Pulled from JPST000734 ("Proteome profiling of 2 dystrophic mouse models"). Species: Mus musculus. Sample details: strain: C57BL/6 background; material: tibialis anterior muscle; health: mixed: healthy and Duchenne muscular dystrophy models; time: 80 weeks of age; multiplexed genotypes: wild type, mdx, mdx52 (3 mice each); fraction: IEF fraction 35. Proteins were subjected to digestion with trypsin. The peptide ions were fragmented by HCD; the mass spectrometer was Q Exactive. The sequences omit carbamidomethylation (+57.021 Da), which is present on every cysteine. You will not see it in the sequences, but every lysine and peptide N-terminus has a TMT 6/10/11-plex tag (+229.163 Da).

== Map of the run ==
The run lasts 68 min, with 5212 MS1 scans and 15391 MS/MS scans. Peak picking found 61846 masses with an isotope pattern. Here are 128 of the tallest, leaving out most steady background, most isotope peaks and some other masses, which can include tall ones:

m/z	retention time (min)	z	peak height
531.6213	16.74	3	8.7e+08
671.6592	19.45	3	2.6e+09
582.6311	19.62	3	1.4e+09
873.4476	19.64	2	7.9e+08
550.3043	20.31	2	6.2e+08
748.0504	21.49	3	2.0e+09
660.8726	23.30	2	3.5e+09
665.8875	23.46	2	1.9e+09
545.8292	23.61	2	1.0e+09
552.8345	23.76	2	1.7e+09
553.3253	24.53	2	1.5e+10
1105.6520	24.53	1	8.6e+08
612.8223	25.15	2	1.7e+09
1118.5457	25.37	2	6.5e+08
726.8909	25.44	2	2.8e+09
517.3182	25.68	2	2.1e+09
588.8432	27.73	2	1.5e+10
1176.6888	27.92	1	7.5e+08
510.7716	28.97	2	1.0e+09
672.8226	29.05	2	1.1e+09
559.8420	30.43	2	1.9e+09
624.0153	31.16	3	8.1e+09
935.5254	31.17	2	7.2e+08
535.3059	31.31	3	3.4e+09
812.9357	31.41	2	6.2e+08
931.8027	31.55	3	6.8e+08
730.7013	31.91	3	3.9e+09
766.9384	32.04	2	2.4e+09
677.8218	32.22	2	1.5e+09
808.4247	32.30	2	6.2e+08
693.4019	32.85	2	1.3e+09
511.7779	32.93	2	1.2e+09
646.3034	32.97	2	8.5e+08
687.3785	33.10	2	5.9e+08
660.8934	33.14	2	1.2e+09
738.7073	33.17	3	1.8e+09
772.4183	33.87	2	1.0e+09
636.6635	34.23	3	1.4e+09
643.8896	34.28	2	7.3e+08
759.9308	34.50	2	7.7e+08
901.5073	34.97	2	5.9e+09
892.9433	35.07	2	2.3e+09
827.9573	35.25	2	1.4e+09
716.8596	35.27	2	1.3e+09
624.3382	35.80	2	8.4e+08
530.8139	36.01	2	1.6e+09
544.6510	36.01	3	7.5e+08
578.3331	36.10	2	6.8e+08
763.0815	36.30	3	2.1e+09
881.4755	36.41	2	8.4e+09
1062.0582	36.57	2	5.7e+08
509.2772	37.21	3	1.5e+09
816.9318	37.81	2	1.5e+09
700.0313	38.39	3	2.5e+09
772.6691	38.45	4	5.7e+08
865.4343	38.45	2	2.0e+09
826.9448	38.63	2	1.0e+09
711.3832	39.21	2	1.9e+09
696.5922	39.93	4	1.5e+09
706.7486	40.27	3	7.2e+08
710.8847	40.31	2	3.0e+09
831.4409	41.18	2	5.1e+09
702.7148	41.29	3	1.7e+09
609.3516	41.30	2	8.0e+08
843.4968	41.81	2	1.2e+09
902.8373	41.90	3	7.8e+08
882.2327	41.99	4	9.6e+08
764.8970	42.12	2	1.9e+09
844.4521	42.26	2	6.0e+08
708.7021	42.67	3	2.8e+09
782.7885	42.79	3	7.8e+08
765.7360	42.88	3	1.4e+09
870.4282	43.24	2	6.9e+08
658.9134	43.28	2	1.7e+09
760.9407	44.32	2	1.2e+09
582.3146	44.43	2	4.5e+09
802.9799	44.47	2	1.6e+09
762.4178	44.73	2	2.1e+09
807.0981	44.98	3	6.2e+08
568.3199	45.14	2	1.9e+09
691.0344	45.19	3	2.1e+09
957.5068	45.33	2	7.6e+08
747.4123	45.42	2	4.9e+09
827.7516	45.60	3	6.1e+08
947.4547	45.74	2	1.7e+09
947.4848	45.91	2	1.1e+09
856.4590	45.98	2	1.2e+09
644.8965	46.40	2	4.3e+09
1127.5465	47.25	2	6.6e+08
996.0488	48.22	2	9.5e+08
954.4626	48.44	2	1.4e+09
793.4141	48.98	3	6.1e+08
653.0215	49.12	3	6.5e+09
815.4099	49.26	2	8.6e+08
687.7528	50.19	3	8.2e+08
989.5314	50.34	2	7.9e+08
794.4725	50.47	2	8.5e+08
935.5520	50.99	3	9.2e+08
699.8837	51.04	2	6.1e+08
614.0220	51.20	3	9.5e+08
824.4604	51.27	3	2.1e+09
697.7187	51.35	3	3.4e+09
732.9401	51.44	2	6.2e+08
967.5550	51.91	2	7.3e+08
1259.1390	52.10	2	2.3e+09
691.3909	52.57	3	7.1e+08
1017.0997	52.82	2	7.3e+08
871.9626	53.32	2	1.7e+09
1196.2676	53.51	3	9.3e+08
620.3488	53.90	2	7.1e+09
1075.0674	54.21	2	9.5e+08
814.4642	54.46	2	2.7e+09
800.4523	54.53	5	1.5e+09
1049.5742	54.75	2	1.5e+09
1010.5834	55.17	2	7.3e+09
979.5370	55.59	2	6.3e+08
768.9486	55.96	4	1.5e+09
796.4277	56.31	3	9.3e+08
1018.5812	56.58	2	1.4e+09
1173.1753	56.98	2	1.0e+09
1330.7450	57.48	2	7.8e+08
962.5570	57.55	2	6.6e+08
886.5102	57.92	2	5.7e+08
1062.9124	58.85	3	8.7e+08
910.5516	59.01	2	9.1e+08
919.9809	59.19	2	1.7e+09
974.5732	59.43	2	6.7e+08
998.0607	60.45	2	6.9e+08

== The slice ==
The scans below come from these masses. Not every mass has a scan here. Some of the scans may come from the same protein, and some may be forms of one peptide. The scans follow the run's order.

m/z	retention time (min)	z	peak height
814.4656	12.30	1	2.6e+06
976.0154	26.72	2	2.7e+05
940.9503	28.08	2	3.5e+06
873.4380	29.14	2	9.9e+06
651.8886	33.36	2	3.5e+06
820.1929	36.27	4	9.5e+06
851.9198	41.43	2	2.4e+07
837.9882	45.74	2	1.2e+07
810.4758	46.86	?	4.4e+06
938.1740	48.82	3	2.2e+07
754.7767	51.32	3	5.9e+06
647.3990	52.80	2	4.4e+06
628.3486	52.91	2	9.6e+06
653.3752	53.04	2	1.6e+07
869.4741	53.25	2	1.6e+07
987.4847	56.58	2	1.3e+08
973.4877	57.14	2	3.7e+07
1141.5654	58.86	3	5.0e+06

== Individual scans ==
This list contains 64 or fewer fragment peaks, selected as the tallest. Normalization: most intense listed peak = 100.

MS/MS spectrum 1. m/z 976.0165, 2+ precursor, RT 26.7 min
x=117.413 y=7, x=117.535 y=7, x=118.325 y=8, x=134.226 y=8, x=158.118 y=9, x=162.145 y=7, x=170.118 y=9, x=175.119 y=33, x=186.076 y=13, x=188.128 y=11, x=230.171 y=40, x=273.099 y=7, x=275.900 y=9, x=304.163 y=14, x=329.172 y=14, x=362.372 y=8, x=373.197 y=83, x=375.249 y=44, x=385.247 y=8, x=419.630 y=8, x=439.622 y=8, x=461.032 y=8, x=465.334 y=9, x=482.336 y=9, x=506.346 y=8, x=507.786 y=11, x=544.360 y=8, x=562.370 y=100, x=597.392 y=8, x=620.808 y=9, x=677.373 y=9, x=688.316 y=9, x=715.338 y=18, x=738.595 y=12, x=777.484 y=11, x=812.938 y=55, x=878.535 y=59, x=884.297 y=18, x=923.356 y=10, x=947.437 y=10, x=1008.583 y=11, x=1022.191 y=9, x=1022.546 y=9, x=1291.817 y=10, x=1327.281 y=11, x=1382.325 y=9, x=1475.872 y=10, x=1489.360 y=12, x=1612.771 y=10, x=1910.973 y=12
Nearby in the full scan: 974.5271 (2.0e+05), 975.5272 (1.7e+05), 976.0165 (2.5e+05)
Top hit: no peptide assigned

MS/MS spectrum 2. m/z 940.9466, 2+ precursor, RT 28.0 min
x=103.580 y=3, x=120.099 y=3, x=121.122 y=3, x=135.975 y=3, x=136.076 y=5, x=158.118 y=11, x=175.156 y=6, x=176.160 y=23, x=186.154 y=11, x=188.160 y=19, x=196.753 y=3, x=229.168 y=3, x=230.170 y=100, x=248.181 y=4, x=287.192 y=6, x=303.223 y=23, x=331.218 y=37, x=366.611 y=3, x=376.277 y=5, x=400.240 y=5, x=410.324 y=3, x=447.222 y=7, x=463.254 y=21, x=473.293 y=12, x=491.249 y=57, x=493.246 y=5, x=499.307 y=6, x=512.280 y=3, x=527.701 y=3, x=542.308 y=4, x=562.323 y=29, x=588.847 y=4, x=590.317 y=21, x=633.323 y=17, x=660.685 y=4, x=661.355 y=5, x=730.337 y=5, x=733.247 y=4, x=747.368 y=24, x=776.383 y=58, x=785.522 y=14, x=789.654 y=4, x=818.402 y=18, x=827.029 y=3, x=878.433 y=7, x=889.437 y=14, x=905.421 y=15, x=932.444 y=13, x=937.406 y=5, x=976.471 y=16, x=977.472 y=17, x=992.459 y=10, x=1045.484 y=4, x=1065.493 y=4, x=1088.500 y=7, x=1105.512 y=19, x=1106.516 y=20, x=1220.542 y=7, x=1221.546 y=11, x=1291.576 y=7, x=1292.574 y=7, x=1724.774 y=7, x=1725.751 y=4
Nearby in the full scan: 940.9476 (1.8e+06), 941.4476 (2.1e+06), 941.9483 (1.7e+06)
Top hit: TCVADESAANCD[-18.0106]K, strong, 90%
Source protein: Albumin (Alb, P07724)
Assigned peaks: 230.170 = cleaved tag; 303.223 = a1; 331.218 = b1; 376.277 = y1; 463.254 = a2; 473.293 = y2; 491.249 = b2; 562.323 = a3; 590.317 = b3; 633.323 = y3; 661.355 = b4; 730.337 = y4-NH3; 747.368 = y4; 776.383 = b5; 818.402 = y5; 889.437 = y6; 905.421 = b6; 932.444 = precursor-NH3++; 976.471 = y7; 977.472 = y7 isotope; 992.459 = b7; 1045.484 = b8-H2O; 1105.512 = y8; 1106.516 = y8 isotope; 1220.542 = y9; 1291.576 = y10; 1292.574 = y10 isotope

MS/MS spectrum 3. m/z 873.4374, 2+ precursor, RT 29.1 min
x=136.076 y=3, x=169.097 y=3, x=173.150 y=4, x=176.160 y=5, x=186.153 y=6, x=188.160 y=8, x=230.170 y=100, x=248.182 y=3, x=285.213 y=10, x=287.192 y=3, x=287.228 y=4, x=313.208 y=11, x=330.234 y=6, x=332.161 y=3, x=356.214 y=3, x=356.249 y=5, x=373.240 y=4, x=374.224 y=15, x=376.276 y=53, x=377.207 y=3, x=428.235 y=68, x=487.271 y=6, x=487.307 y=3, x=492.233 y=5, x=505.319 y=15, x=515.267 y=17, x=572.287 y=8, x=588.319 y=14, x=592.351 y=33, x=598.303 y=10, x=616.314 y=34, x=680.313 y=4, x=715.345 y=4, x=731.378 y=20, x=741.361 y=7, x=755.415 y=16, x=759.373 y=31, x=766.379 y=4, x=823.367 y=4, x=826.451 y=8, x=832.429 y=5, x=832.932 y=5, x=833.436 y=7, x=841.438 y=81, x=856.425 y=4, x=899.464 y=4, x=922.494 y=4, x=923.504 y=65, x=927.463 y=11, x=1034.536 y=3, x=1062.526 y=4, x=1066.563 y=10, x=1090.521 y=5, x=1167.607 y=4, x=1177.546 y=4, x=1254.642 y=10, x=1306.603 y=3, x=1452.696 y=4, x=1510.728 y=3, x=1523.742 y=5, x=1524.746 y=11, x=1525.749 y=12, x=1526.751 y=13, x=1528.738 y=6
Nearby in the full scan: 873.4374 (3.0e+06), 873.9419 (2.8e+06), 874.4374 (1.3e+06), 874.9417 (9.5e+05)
Top hit: M[+15.9949]DSTE[+14.0157]PAYSEK, strong, 90%
Source protein: Elongation factor 1-alpha 2 (Eef1a2, P62631)
Assigned peaks: 136.076 = Imm-Y; 230.170 = cleaved tag; 332.161 = int. PAY; 376.276 = y1; 377.207 = b1; 428.235 = b2-CH4SO; 487.307 = y2-H2O; 492.233 = b2; 505.319 = y2; 515.267 = b3-CH4SO; 592.351 = y3; 616.314 = b4-CH4SO; 680.313 = b4; 755.415 = y4; 759.373 = b5-CH4SO; 823.367 = b5; 826.451 = y5; 841.438 = precursor-CH4SO++; 856.425 = b6-CH4SO; 923.504 = y6; 927.463 = b7-CH4SO; 1066.563 = y7; 1090.521 = b8-CH4SO; 1167.607 = y8; 1254.642 = y9; 1306.603 = b10-CH4SO

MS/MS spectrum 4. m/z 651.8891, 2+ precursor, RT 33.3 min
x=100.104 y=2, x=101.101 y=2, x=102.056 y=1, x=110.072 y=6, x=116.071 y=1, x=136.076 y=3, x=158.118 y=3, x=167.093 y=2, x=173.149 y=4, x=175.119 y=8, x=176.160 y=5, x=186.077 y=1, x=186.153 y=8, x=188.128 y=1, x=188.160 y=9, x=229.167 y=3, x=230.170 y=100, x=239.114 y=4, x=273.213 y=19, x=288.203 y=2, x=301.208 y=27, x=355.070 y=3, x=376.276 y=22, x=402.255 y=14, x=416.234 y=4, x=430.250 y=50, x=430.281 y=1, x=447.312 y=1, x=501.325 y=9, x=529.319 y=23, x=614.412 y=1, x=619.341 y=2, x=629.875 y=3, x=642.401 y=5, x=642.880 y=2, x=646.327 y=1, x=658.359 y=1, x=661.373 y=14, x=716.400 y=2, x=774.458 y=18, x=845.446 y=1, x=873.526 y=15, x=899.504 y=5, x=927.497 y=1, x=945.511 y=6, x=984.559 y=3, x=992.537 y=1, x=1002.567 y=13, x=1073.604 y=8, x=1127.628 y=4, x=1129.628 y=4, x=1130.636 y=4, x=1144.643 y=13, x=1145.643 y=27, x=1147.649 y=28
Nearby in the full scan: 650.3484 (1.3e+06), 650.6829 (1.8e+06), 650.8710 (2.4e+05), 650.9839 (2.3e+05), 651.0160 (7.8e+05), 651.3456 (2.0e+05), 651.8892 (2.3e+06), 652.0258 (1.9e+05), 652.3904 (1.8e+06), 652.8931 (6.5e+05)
Top hit: AEVLD[-18.0106]STK, moderate, 70% / AEVLDS[-18.0106]TK, very weak, 10% / AEVLDST[-18.0106]K, very weak, 10%
Source protein: Cytochrome b-c1 complex subunit Rieske, mitochondrial (Uqcrfs1, Q9CR68)
Assigned peaks, assuming the first: 102.056 = Imm-E; 230.170 = cleaved tag; 273.213 = a1; 301.208 = b1; 376.276 = y1; 402.255 = a2; 430.250 = b2; 501.325 = a3; 529.319 = b3; 614.412 = a4; 642.401 = b4; 642.880 = precursor-H2O++; 661.373 = y4; 774.458 = y5; 873.526 = y6; 899.504 = a7; 927.497 = b7; 984.559 = y7-H2O; 1002.567 = y7

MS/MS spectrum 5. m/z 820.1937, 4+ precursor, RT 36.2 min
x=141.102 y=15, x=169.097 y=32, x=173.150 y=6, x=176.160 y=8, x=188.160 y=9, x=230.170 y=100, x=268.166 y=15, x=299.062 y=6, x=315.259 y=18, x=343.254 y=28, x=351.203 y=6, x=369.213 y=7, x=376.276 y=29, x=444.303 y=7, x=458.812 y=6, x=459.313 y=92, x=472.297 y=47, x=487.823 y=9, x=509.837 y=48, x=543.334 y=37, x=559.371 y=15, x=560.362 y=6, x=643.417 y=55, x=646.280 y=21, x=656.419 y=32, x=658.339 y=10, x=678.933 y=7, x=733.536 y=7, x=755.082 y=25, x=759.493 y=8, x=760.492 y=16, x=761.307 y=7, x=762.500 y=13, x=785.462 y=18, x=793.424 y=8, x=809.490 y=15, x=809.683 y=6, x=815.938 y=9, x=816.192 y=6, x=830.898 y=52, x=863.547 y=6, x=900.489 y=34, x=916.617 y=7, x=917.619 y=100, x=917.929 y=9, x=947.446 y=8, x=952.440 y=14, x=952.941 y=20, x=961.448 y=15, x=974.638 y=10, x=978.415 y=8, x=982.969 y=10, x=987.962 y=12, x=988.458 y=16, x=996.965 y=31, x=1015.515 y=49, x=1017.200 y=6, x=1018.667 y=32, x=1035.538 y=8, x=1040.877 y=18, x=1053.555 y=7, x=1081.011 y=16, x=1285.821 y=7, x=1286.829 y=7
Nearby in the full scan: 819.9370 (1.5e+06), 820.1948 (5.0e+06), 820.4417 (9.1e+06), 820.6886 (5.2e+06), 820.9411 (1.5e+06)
Top hit: LEAIEDDSGRETDSSSAPAVTPSKK, very strong, 99%
Source protein: Ubiquitin carboxyl-terminal hydrolase 14 (Usp14, Q9JMA1)
Assigned peaks: 141.102 = int. AP-CO; 169.097 = int. AP; 230.170 = cleaved tag; 268.166 = int. PAV; 315.259 = a1; 343.254 = b1; 369.213 = int. PAVT; 376.276 = y1; 444.303 = a2; 459.313 = y4++; 472.297 = b2; 509.837 = y5++; 543.334 = b3; 559.371 = y6++; 643.417 = y8++; 656.419 = b4; 658.339 = b10++; 678.933 = y9++; 733.536 = y2; 755.082 = y18+++; 785.462 = b5; 793.424 = y19+++; 809.490 = y12++; 815.938 = precursor-NH3++++; 816.192 = precursor-NH3++++ isotope; 830.898 = b13++; 900.489 = b6; 917.619 = y4; 917.929 = b15++; 952.440 = b16-H2O++; 952.941 = b16-NH3++; 961.448 = b16++; 987.962 = b17-H2O++; 988.458 = b17-NH3++; 996.965 = b17++; 1015.515 = b7; 1018.667 = y5; 1081.011 = b19++; 1285.821 = y8; 1286.829 = y8 isotope

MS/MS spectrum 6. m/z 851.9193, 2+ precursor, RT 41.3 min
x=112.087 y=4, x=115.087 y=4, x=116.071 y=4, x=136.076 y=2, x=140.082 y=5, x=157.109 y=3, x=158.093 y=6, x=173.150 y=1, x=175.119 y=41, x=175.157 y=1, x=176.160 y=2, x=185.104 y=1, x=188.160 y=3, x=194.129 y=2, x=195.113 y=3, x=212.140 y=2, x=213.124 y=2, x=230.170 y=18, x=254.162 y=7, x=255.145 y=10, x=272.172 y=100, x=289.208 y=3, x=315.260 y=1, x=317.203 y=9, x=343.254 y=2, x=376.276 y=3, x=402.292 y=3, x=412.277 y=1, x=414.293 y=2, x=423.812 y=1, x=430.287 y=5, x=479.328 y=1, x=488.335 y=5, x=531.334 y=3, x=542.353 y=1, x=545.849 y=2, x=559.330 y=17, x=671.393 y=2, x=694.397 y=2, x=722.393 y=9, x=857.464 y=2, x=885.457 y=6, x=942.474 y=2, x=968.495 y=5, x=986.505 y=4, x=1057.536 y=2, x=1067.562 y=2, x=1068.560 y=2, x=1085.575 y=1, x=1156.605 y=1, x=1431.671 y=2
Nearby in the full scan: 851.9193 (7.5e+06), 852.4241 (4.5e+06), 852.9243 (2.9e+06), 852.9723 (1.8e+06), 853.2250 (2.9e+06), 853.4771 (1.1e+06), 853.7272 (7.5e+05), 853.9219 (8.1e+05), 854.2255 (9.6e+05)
Top hit: SLEYYTVACDPR, very strong, 99%
Source protein: Eosinophil cationic protein 1 (Ear1, P97426)
Assigned peaks: 112.087 = Imm-R-NH3; 136.076 = Imm-Y; 157.109 = y1-H2O; 158.093 = y1-NH3; 175.119 = y1; 230.170 = cleaved tag; 254.162 = y2-H2O; 255.145 = y2-NH3; 272.172 = y2; 289.208 = a1; 317.203 = b1; 402.292 = a2; 412.277 = b2-H2O; 430.287 = b2; 531.334 = a3; 559.330 = b3; 694.397 = a4; 722.393 = b4; 857.464 = a5; 885.457 = b5; 968.495 = b6-H2O; 986.505 = b6; 1067.562 = b7-H2O; 1068.560 = b7-H2O isotope; 1085.575 = b7; 1156.605 = b8; 1431.671 = b10

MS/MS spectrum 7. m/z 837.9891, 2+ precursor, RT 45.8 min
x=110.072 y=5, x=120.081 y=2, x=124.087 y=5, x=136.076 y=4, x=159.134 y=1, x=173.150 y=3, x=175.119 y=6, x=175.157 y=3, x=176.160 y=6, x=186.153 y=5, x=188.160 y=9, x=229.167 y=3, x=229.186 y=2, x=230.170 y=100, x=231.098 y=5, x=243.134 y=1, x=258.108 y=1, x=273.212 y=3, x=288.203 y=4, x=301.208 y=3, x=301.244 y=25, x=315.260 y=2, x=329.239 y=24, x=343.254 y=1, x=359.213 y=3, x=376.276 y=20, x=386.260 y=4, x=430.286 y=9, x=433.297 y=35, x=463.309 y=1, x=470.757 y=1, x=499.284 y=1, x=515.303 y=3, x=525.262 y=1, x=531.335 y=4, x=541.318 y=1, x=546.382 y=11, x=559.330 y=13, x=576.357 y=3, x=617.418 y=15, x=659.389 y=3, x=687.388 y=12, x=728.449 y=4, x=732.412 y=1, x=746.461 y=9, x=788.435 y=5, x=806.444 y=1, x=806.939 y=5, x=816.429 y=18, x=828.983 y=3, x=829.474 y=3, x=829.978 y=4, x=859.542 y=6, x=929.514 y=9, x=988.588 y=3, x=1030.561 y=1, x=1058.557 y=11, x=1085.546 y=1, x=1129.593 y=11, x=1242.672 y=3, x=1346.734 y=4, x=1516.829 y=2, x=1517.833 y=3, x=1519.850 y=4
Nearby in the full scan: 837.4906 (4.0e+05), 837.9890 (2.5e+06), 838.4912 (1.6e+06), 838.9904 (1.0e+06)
Top hit: VTEQEIEAIGK, very strong, 99%
Source protein: Deoxyhypusine hydroxylase (Dohh, Q99LN9)
Assigned peaks: 230.170 = cleaved tag; 231.098 = int. TE; 243.134 = int. EI; 258.108 = int. EQ; 301.244 = a1; 329.239 = b1; 376.276 = y1; 430.286 = b2; 433.297 = y2; 531.335 = a3; 541.318 = b3-H2O; 546.382 = y3; 559.330 = b3; 617.418 = y4; 659.389 = a4; 687.388 = b4; 728.449 = y5-H2O; 746.461 = y5; 788.435 = a5; 816.429 = b5; 828.983 = precursor-H2O++; 829.474 = precursor-NH3++; 829.978 = precursor-NH3++ isotope; 859.542 = y6; 929.514 = b6; 988.588 = y7; 1030.561 = a7; 1058.557 = b7; 1129.593 = b8; 1242.672 = b9; 1346.734 = y10

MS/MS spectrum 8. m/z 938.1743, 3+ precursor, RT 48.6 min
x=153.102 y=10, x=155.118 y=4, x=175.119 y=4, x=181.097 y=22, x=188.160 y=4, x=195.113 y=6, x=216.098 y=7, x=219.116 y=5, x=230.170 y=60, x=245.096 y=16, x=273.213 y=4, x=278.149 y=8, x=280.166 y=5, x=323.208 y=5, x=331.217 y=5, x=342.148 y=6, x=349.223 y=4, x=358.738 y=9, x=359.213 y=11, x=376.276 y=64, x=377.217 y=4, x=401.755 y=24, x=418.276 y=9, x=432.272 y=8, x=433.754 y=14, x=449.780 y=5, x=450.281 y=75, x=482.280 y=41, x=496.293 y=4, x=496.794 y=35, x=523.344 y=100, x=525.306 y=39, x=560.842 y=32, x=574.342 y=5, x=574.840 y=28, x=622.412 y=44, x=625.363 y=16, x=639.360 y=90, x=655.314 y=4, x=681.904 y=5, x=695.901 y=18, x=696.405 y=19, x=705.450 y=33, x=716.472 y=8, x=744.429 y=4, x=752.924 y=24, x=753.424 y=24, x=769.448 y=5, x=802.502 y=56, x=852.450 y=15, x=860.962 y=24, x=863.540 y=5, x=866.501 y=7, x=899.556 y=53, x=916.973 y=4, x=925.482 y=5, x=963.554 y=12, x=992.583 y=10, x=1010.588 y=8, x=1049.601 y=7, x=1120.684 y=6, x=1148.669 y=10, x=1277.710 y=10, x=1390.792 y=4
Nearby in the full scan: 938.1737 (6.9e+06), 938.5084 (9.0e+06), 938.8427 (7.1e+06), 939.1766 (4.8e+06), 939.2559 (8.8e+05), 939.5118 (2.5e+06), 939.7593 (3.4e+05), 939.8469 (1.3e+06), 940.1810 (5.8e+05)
Top hit: EKFEGVELNTDEPPM[+15.9949]VFK, very strong, 99%
Source protein: Ubiquitin carboxyl-terminal hydrolase 14 (Usp14, Q9JMA1)
Assigned peaks: 195.113 = int. PP; 216.098 = int. NT; 230.170 = cleaved tag; 245.096 = int. PM[+15.9949]; 331.217 = a1; 342.148 = int. PPM[+15.9949]; 358.738 = b2++; 359.213 = b1; 376.276 = y1; 401.755 = y5-CH4SO++; 432.272 = b3++; 433.754 = y5++; 450.281 = y6-CH4SO++; 482.280 = y6++; 496.794 = b4++; 523.344 = y2; 525.306 = b5++; 574.840 = b6++; 622.412 = y3; 639.360 = b7++; 695.901 = b8++; 696.405 = b8++ isotope; 705.450 = y4-CH4SO; 716.472 = b2; 752.924 = b9++; 753.424 = b9++ isotope; 769.448 = y4; 802.502 = y5-CH4SO; 852.450 = b11-NH3++; 860.962 = b11++; 863.540 = b3; 866.501 = y5; 899.556 = y6-CH4SO; 916.973 = b12-NH3++; 925.482 = b12++; 963.554 = y6; 992.583 = b4; 1049.601 = b5; 1148.669 = b6; 1277.710 = b7; 1390.792 = b8

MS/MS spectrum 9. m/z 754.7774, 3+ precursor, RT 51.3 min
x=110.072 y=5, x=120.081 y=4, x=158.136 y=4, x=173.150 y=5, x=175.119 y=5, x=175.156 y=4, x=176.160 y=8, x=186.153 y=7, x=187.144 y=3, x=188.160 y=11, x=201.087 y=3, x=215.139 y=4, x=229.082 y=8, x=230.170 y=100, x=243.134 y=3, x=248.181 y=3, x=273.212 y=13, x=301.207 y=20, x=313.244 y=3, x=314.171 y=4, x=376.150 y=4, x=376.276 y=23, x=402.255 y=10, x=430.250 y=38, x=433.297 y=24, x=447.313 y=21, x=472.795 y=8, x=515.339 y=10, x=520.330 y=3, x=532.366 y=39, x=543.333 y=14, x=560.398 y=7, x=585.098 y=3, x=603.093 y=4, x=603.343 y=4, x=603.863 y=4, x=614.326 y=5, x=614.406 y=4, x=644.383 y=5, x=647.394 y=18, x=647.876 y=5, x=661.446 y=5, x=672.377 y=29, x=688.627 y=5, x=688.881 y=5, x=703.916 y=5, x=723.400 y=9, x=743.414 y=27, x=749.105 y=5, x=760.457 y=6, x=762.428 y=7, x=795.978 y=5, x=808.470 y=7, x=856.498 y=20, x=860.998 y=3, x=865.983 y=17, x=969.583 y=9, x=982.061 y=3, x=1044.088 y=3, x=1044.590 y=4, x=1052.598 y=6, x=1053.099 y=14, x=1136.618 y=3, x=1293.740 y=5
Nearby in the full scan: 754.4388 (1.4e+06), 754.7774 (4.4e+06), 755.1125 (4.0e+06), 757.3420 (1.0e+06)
Top hit: AELEALLSSKDDVGK, very strong, 99%
Source protein: Myosin-14 (Myh14, Q6URW6)
Assigned peaks: 201.087 = int. EA; 215.139 = int. EL-CO; 230.170 = cleaved tag; 243.134 = int. EL; 273.212 = a1; 301.207 = b1; 314.171 = int. LEA; 376.276 = y1; 402.255 = a2; 430.250 = b2; 433.297 = y2; 515.339 = a3; 532.366 = y3; 543.333 = b3; 603.863 = y7++; 644.383 = a4; 647.394 = y4; 672.377 = b4; 703.916 = y9++; 743.414 = b5; 749.105 = precursor-NH3+++; 760.457 = y10++; 795.978 = y11++; 808.470 = b11++; 856.498 = b6; 865.983 = b12++; 969.583 = b7; 1293.740 = y8

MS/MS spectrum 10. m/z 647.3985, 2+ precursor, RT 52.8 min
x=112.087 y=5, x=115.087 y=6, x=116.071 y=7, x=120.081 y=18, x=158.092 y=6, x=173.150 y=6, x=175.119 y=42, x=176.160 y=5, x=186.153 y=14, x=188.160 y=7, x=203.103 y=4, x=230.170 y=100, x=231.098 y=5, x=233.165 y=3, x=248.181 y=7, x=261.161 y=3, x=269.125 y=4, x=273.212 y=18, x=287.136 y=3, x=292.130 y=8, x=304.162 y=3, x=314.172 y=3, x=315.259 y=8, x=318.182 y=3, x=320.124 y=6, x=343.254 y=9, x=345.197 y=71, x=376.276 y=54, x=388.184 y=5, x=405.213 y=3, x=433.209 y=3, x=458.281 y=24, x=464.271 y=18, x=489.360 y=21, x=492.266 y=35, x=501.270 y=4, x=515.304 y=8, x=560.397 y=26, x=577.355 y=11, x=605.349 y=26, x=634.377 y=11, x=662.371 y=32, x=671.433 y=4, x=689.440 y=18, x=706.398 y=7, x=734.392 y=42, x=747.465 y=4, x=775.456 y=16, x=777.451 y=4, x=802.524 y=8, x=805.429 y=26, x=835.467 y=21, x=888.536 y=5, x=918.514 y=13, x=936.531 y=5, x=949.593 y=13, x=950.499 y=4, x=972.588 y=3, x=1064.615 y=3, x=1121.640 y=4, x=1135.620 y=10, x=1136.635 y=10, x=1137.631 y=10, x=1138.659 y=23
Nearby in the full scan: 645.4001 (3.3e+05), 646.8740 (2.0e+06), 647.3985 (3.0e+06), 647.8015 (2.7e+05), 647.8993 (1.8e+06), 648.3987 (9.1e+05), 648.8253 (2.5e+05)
Top hit: DFLEALK, very strong, 99%
Source protein: Ankyrin repeat and SOCS box protein 4 (Asb4, Q9WV71)
Assigned peaks: 120.081 = Imm-F; 230.170 = cleaved tag; 233.165 = int. FL-CO; 261.161 = int. FL; 314.172 = int. LEA; 345.197 = b1; 376.276 = y1; 464.271 = a2; 489.360 = y2; 492.266 = b2; 560.397 = y3; 577.355 = a3; 605.349 = b3; 671.433 = y4-H2O; 689.440 = y4; 706.398 = a4; 734.392 = b4; 802.524 = y5; 805.429 = b5; 918.514 = b6; 949.593 = y6
Likely also present: LDGFILTER/2 at m/z 646.88, with 175.119 = y1; 304.162 = y2; 458.281 = b2; 515.304 = b3; 662.371 = b4; 775.456 = b5; 835.467 = y7; 888.536 = b6; 950.499 = y8

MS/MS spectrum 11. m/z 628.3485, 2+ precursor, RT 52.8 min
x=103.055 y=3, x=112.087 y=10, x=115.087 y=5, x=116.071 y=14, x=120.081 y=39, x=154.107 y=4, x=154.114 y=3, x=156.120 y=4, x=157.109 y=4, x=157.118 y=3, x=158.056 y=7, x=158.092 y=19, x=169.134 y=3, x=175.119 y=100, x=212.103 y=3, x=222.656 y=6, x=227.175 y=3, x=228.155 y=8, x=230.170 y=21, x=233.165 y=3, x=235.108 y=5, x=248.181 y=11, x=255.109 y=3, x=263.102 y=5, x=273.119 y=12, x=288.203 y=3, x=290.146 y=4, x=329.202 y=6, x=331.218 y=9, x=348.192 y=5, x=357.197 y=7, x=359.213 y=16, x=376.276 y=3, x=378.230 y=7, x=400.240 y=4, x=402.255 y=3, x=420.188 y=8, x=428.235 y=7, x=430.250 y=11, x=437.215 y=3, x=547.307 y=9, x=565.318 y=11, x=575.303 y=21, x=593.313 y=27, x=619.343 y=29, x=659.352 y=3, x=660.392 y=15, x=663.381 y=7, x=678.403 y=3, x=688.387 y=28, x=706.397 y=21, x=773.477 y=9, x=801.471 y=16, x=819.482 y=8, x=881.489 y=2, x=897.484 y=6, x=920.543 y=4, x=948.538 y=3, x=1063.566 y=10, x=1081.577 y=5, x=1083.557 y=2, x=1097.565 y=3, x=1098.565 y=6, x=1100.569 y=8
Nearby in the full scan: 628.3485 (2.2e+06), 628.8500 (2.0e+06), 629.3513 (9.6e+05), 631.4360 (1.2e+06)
Top hit: LFTDLFDR, weak, 55% / something unlisted, weak, 45%
Source protein: Casein kinase I isoform gamma-2 (Csnk1g2, Q8BVP5) (or a close relative), if the peptide is right
Assigned peaks: 112.087 = Imm-R-NH3; 120.081 = Imm-F; 157.109 = y1-H2O; 158.092 = y1-NH3; 175.119 = y1; 230.170 = cleaved tag; 235.108 = int. FD-CO; 263.102 = int. FD; 273.119 = y2-NH3; 290.146 = y2; 420.188 = y3-NH3; 437.215 = y3; 619.343 = precursor-H2O++; 678.403 = a4; 688.387 = b4-H2O; 706.397 = b4; 801.471 = b5-H2O; 819.482 = b5; 948.538 = b6-H2O; 1063.566 = b7-H2O; 1081.577 = b7

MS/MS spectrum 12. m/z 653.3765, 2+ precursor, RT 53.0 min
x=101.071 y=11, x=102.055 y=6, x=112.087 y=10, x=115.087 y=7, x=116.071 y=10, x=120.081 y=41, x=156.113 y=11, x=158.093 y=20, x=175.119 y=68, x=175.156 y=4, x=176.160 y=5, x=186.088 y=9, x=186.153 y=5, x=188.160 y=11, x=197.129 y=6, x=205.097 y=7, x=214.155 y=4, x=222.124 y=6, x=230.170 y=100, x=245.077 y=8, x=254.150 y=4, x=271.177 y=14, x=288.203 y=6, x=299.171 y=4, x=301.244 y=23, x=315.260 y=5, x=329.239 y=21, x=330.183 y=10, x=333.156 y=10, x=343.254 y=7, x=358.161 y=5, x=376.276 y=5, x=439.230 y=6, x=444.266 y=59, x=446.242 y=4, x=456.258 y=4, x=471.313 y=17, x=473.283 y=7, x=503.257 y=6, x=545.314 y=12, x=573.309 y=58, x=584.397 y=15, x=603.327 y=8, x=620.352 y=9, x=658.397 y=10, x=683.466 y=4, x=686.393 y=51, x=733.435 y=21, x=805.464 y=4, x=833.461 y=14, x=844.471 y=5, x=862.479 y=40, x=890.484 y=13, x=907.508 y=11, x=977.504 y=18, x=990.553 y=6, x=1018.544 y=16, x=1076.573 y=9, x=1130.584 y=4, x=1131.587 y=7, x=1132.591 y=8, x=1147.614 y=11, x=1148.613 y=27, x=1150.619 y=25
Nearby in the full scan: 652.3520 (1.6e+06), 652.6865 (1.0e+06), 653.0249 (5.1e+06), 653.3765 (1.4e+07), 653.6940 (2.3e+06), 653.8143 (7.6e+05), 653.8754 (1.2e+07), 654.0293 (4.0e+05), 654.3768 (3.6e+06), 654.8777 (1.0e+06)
Top hit: VDEIFGQLR, strong, 90%
Source protein: H/ACA ribonucleoprotein complex subunit 1 (Gar1, Q9CY66)
Assigned peaks: 101.071 = Imm-Q; 102.055 = Imm-E; 112.087 = Imm-R-NH3; 120.081 = Imm-F; 158.093 = y1-NH3; 175.119 = y1; 186.088 = int. GQ; 205.097 = int. FG; 230.170 = cleaved tag; 245.077 = int. DE; 271.177 = y2-NH3; 288.203 = y2; 299.171 = int. GQL; 301.244 = a1; 329.239 = b1; 333.156 = int. FGQ; 358.161 = int. DEI; 444.266 = b2; 446.242 = int. IFGQ; 456.258 = y4-NH3; 473.283 = y4; 545.314 = a3; 573.309 = b3; 603.327 = y5-NH3; 620.352 = y5; 658.397 = a4; 686.393 = b4; 733.435 = y6; 805.464 = a5; 833.461 = b5; 844.471 = y7-H2O; 862.479 = y7; 890.484 = b6; 977.504 = y8; 990.553 = a7; 1018.544 = b7

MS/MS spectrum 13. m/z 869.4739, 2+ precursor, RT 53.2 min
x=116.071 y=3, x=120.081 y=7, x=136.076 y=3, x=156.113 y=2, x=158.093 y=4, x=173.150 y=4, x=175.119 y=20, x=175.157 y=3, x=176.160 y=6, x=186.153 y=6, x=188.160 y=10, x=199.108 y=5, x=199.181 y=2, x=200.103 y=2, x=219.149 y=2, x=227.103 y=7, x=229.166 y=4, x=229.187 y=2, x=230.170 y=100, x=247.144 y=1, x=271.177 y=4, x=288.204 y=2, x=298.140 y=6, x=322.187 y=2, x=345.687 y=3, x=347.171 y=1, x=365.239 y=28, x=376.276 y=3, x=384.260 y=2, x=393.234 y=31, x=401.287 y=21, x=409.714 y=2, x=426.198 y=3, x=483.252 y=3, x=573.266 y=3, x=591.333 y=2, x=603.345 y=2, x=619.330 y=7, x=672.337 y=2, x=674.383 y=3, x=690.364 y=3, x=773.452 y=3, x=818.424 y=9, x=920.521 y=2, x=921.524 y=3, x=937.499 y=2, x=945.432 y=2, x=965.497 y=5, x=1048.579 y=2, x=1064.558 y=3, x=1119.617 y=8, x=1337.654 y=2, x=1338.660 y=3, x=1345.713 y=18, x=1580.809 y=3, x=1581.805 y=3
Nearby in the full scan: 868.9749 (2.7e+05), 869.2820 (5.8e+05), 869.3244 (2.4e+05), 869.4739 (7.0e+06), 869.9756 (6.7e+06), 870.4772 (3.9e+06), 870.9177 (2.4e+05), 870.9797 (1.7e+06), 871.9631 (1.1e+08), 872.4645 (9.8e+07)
Top hit: YPEAQFVASDILR, very strong, 99%
Source protein: DnaJ homolog subfamily C member 7 (Dnajc7, Q9QYI3)
Assigned peaks: 120.081 = Imm-F; 136.076 = Imm-Y; 158.093 = y1-NH3; 175.119 = y1; 199.108 = int. PE-CO; 200.103 = int. AQ; 219.149 = int. FV-CO; 227.103 = int. PE; 230.170 = cleaved tag; 247.144 = int. FV; 271.177 = y2-NH3; 288.204 = y2; 298.140 = int. PEA; 347.171 = int. AQF; 365.239 = a1; 384.260 = y3-NH3; 393.234 = b1; 401.287 = y3; 426.198 = int. PEAQ; 573.266 = int. PEAQF; 591.333 = a3; 603.345 = y5; 619.330 = b3; 672.337 = int. PEAQFV; 674.383 = y6; 690.364 = b4; 773.452 = y7; 818.424 = b5; 920.521 = y8; 921.524 = y8 isotope; 937.499 = a6; 965.497 = b6; 1048.579 = y9; 1064.558 = b7; 1119.617 = y10; 1337.654 = b10; 1338.660 = b10 isotope; 1345.713 = y12

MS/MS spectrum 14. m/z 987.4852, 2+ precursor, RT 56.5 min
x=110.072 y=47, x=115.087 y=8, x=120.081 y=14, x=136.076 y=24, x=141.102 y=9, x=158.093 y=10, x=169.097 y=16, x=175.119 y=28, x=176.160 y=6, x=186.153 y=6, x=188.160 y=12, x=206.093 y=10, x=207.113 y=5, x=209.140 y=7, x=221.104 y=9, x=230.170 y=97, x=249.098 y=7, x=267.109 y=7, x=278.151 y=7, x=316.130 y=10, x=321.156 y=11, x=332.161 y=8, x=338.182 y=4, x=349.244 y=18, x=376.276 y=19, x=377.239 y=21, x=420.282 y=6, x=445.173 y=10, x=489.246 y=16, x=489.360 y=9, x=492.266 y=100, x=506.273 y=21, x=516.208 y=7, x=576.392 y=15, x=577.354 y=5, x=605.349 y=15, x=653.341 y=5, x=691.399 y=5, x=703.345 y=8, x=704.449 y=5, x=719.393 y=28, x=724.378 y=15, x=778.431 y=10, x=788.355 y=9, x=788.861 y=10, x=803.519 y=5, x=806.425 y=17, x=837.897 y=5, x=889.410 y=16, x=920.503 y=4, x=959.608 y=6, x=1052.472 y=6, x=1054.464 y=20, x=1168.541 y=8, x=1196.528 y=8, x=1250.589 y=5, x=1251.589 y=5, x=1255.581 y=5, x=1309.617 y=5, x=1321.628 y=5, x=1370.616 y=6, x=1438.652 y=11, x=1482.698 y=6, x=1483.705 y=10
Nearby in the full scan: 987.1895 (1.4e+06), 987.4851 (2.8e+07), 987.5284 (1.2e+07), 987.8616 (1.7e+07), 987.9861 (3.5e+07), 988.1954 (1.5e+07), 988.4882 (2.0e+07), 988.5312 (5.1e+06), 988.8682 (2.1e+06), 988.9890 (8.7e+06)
Top hit: FDLNSPW[+31.9898]EAFPAYR, strong, 85% / something unlisted, very weak, 15%
Source protein: NADH dehydrogenase [ubiquinone] iron-sulfur protein 3, mitochondrial (Ndufs3, Q9DCT2)
Assigned peaks: 120.081 = Imm-F; 136.076 = Imm-Y; 141.102 = int. PA-CO; 158.093 = y1-NH3; 169.097 = int. PA; 175.119 = y1; 230.170 = cleaved tag; 316.130 = int. PW[+31.9898]; 321.156 = y2-NH3; 332.161 = int. PAY; 338.182 = y2; 349.244 = a1; 377.239 = b1; 445.173 = int. PW[+31.9898]E; 489.246 = y4-NH3; 492.266 = b2; 506.273 = y4; 516.208 = int. PW[+31.9898]EA; 577.354 = a3; 605.349 = b3; 653.341 = y5; 691.399 = a4; 719.393 = b4; 724.378 = y6; 778.431 = a5; 806.425 = b5; 1054.464 = y8-NH3; 1168.541 = y9; 1250.589 = b8; 1251.589 = b8 isotope; 1255.581 = y10; 1321.628 = b9; 1482.698 = y12; 1483.705 = y12 isotope

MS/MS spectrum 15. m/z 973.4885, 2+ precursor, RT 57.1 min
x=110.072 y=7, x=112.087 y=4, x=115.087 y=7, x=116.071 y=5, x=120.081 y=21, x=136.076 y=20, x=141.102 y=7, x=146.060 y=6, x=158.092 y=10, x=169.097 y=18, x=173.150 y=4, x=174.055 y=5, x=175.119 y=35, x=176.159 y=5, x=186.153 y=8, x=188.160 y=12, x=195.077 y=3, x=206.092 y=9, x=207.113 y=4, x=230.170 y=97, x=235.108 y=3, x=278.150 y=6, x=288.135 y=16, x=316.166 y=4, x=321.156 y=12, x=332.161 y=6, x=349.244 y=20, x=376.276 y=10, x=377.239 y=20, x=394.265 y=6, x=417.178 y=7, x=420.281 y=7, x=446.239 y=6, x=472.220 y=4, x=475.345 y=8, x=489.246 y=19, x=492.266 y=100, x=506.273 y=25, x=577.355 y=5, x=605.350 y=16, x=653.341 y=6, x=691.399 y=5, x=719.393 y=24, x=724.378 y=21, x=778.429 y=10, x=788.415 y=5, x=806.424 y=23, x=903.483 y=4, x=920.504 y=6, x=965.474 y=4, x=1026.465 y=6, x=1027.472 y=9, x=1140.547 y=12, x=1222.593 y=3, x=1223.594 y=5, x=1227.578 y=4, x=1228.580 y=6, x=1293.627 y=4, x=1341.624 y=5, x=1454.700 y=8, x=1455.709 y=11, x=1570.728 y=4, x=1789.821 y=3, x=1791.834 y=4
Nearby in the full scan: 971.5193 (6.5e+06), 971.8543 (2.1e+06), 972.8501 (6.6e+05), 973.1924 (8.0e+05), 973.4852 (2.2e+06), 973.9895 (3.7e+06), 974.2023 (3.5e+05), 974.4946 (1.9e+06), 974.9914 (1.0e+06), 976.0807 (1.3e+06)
Compared with scan 14, this peptide measures about 27.99 Da lighter. Recurring here: that scan's b2, b3, b4, b5, y1, y4, y5 and y6. Shifted by that mass: scan 14's b8 to 1222.593, b9 to 1293.627, y9 to 1140.547, y10 to 1227.578, y12 to 1454.700.
Top hit: FDLNSPW[+3.9949]EAFPAYR, strong, 90%
Source protein: NADH dehydrogenase [ubiquinone] iron-sulfur protein 3, mitochondrial (Ndufs3, Q9DCT2)
Assigned peaks: 112.087 = Imm-R-NH3; 120.081 = Imm-F; 136.076 = Imm-Y; 141.102 = int. PA-CO; 158.092 = y1-NH3; 169.097 = int. PA; 175.119 = y1; 207.113 = int. AY-CO; 230.170 = cleaved tag; 235.108 = int. AY; 288.135 = int. PW[+3.9949]; 316.166 = int. AFP; 321.156 = y2-NH3; 332.161 = int. PAY; 349.244 = a1; 377.239 = b1; 417.178 = int. PW[+3.9949]E; 489.246 = y4-NH3; 492.266 = b2; 506.273 = y4; 577.355 = a3; 605.350 = b3; 653.341 = y5; 691.399 = a4; 719.393 = b4; 724.378 = y6; 778.429 = a5; 788.415 = b5-H2O; 806.424 = b5; 903.483 = b6; 1026.465 = y8-NH3; 1140.547 = y9; 1222.593 = b8; 1223.594 = b8 isotope; 1227.578 = y10; 1228.580 = y10 isotope; 1293.627 = b9; 1341.624 = y11; 1454.700 = y12; 1455.709 = y12 isotope

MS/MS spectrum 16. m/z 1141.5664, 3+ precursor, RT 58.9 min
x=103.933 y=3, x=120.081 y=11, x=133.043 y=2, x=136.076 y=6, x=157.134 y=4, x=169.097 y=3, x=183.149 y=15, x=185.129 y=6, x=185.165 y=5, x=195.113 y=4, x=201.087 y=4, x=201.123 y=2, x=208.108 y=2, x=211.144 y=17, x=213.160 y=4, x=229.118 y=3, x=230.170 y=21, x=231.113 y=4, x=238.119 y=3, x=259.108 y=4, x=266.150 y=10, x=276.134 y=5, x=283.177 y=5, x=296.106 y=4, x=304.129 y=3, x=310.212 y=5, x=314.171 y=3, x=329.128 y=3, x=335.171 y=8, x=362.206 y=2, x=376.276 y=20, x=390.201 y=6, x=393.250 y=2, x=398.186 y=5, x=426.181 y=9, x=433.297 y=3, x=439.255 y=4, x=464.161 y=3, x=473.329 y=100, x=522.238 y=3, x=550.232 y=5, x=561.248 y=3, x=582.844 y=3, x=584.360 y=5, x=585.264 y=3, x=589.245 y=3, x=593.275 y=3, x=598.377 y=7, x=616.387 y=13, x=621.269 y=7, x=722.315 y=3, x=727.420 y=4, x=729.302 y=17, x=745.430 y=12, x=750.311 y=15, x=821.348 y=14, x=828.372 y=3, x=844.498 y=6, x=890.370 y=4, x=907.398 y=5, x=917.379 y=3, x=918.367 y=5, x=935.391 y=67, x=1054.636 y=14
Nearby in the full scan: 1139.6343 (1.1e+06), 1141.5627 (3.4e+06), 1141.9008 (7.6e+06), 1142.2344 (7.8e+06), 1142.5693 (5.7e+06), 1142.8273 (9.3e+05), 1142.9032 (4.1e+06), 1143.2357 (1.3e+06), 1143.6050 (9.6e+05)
Top hit: CCAEANPPACYGTVLAEFQPLVEE[+14.0157]PK, weak, 40% / something unlisted, weak, 60%
Source protein: Albumin (Alb, P07724), if the peptide is right
Assigned peaks: 120.081 = Imm-F; 133.043 = Imm-C(cam); 136.076 = Imm-Y; 157.134 = int. LA-CO; 169.097 = int. PA; 183.149 = int. PL-CO; 185.129 = int. LA; 185.165 = int. VL-CO; 195.113 = int. PP; 201.087 = int. AE; 201.123 = int. TV; 211.144 = int. PL; 213.160 = int. VL; 229.118 = int. VE; 230.170 = cleaved tag; 266.150 = int. PPA; 276.134 = int. FQ; 310.212 = int. PLV; 314.171 = int. LAE; 329.128 = int. PAC; 362.206 = a1; 376.276 = y1; 390.201 = b1; 426.181 = int. PPAC; 439.255 = int. PLVE; 473.329 = y2; 522.238 = a2; 550.232 = b2; 582.844 = y8-H2O++; 589.245 = int. PPACY; 593.275 = a3; 598.377 = y3-H2O; 616.387 = y3; 621.269 = b3; 722.315 = a4; 727.420 = y4-H2O; 745.430 = y4; 750.311 = b4; 821.348 = b5; 844.498 = y5; 907.398 = a6; 917.379 = b6-H2O; 918.367 = b6-NH3; 935.391 = b6; 1054.636 = y7

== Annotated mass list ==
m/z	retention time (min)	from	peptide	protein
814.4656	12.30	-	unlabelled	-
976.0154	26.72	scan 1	unlabelled	-
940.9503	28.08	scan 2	TCVADESAANCD[-18.0106]K	Alb
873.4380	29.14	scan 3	M[+15.9949]DSTE[+14.0157]PAYSEK	Eef1a2
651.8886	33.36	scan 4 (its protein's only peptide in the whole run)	AEVLD[-18.0106]STK (site uncertain)	Uqcrfs1 (rests on one peptide)
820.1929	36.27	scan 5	LEAIEDDSGRETDSSSAPAVTPSKK	Usp14
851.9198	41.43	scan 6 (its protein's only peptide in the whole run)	SLEYYTVACDPR	Ear1 (rests on one peptide)
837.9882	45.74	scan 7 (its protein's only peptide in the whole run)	VTEQEIEAIGK	Dohh (rests on one peptide)
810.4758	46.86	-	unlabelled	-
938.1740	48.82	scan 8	EKFEGVELNTDEPPM[+15.9949]VFK	Usp14
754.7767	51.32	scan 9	AELEALLSSKDDVGK	Myh14
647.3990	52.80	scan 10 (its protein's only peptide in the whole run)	DFLEALK	Asb4 (rests on one peptide)
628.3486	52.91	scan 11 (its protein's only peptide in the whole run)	LFTDLFDR (uncertain)	Csnk1g2 (or a close relative), if the peptide is right (rests on one peptide)
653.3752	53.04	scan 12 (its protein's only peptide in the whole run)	VDEIFGQLR	Gar1 (rests on one peptide)
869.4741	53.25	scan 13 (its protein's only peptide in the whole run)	YPEAQFVASDILR	Dnajc7 (rests on one peptide)
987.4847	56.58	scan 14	FDLNSPW[+31.9898]EAFPAYR	Ndufs3
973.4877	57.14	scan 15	FDLNSPW[+3.9949]EAFPAYR	Ndufs3
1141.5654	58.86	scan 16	CCAEANPPACYGTVLAEFQPLVEE[+14.0157]PK (only a guess)	Alb, if the peptide is right

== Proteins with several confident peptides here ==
- Scans 5 and 8: 2 peptides of Ubiquitin carboxyl-terminal hydrolase 14 (Usp14, Q9JMA1). These scans cover residues 13-30 and 215-239 of its 493 residues.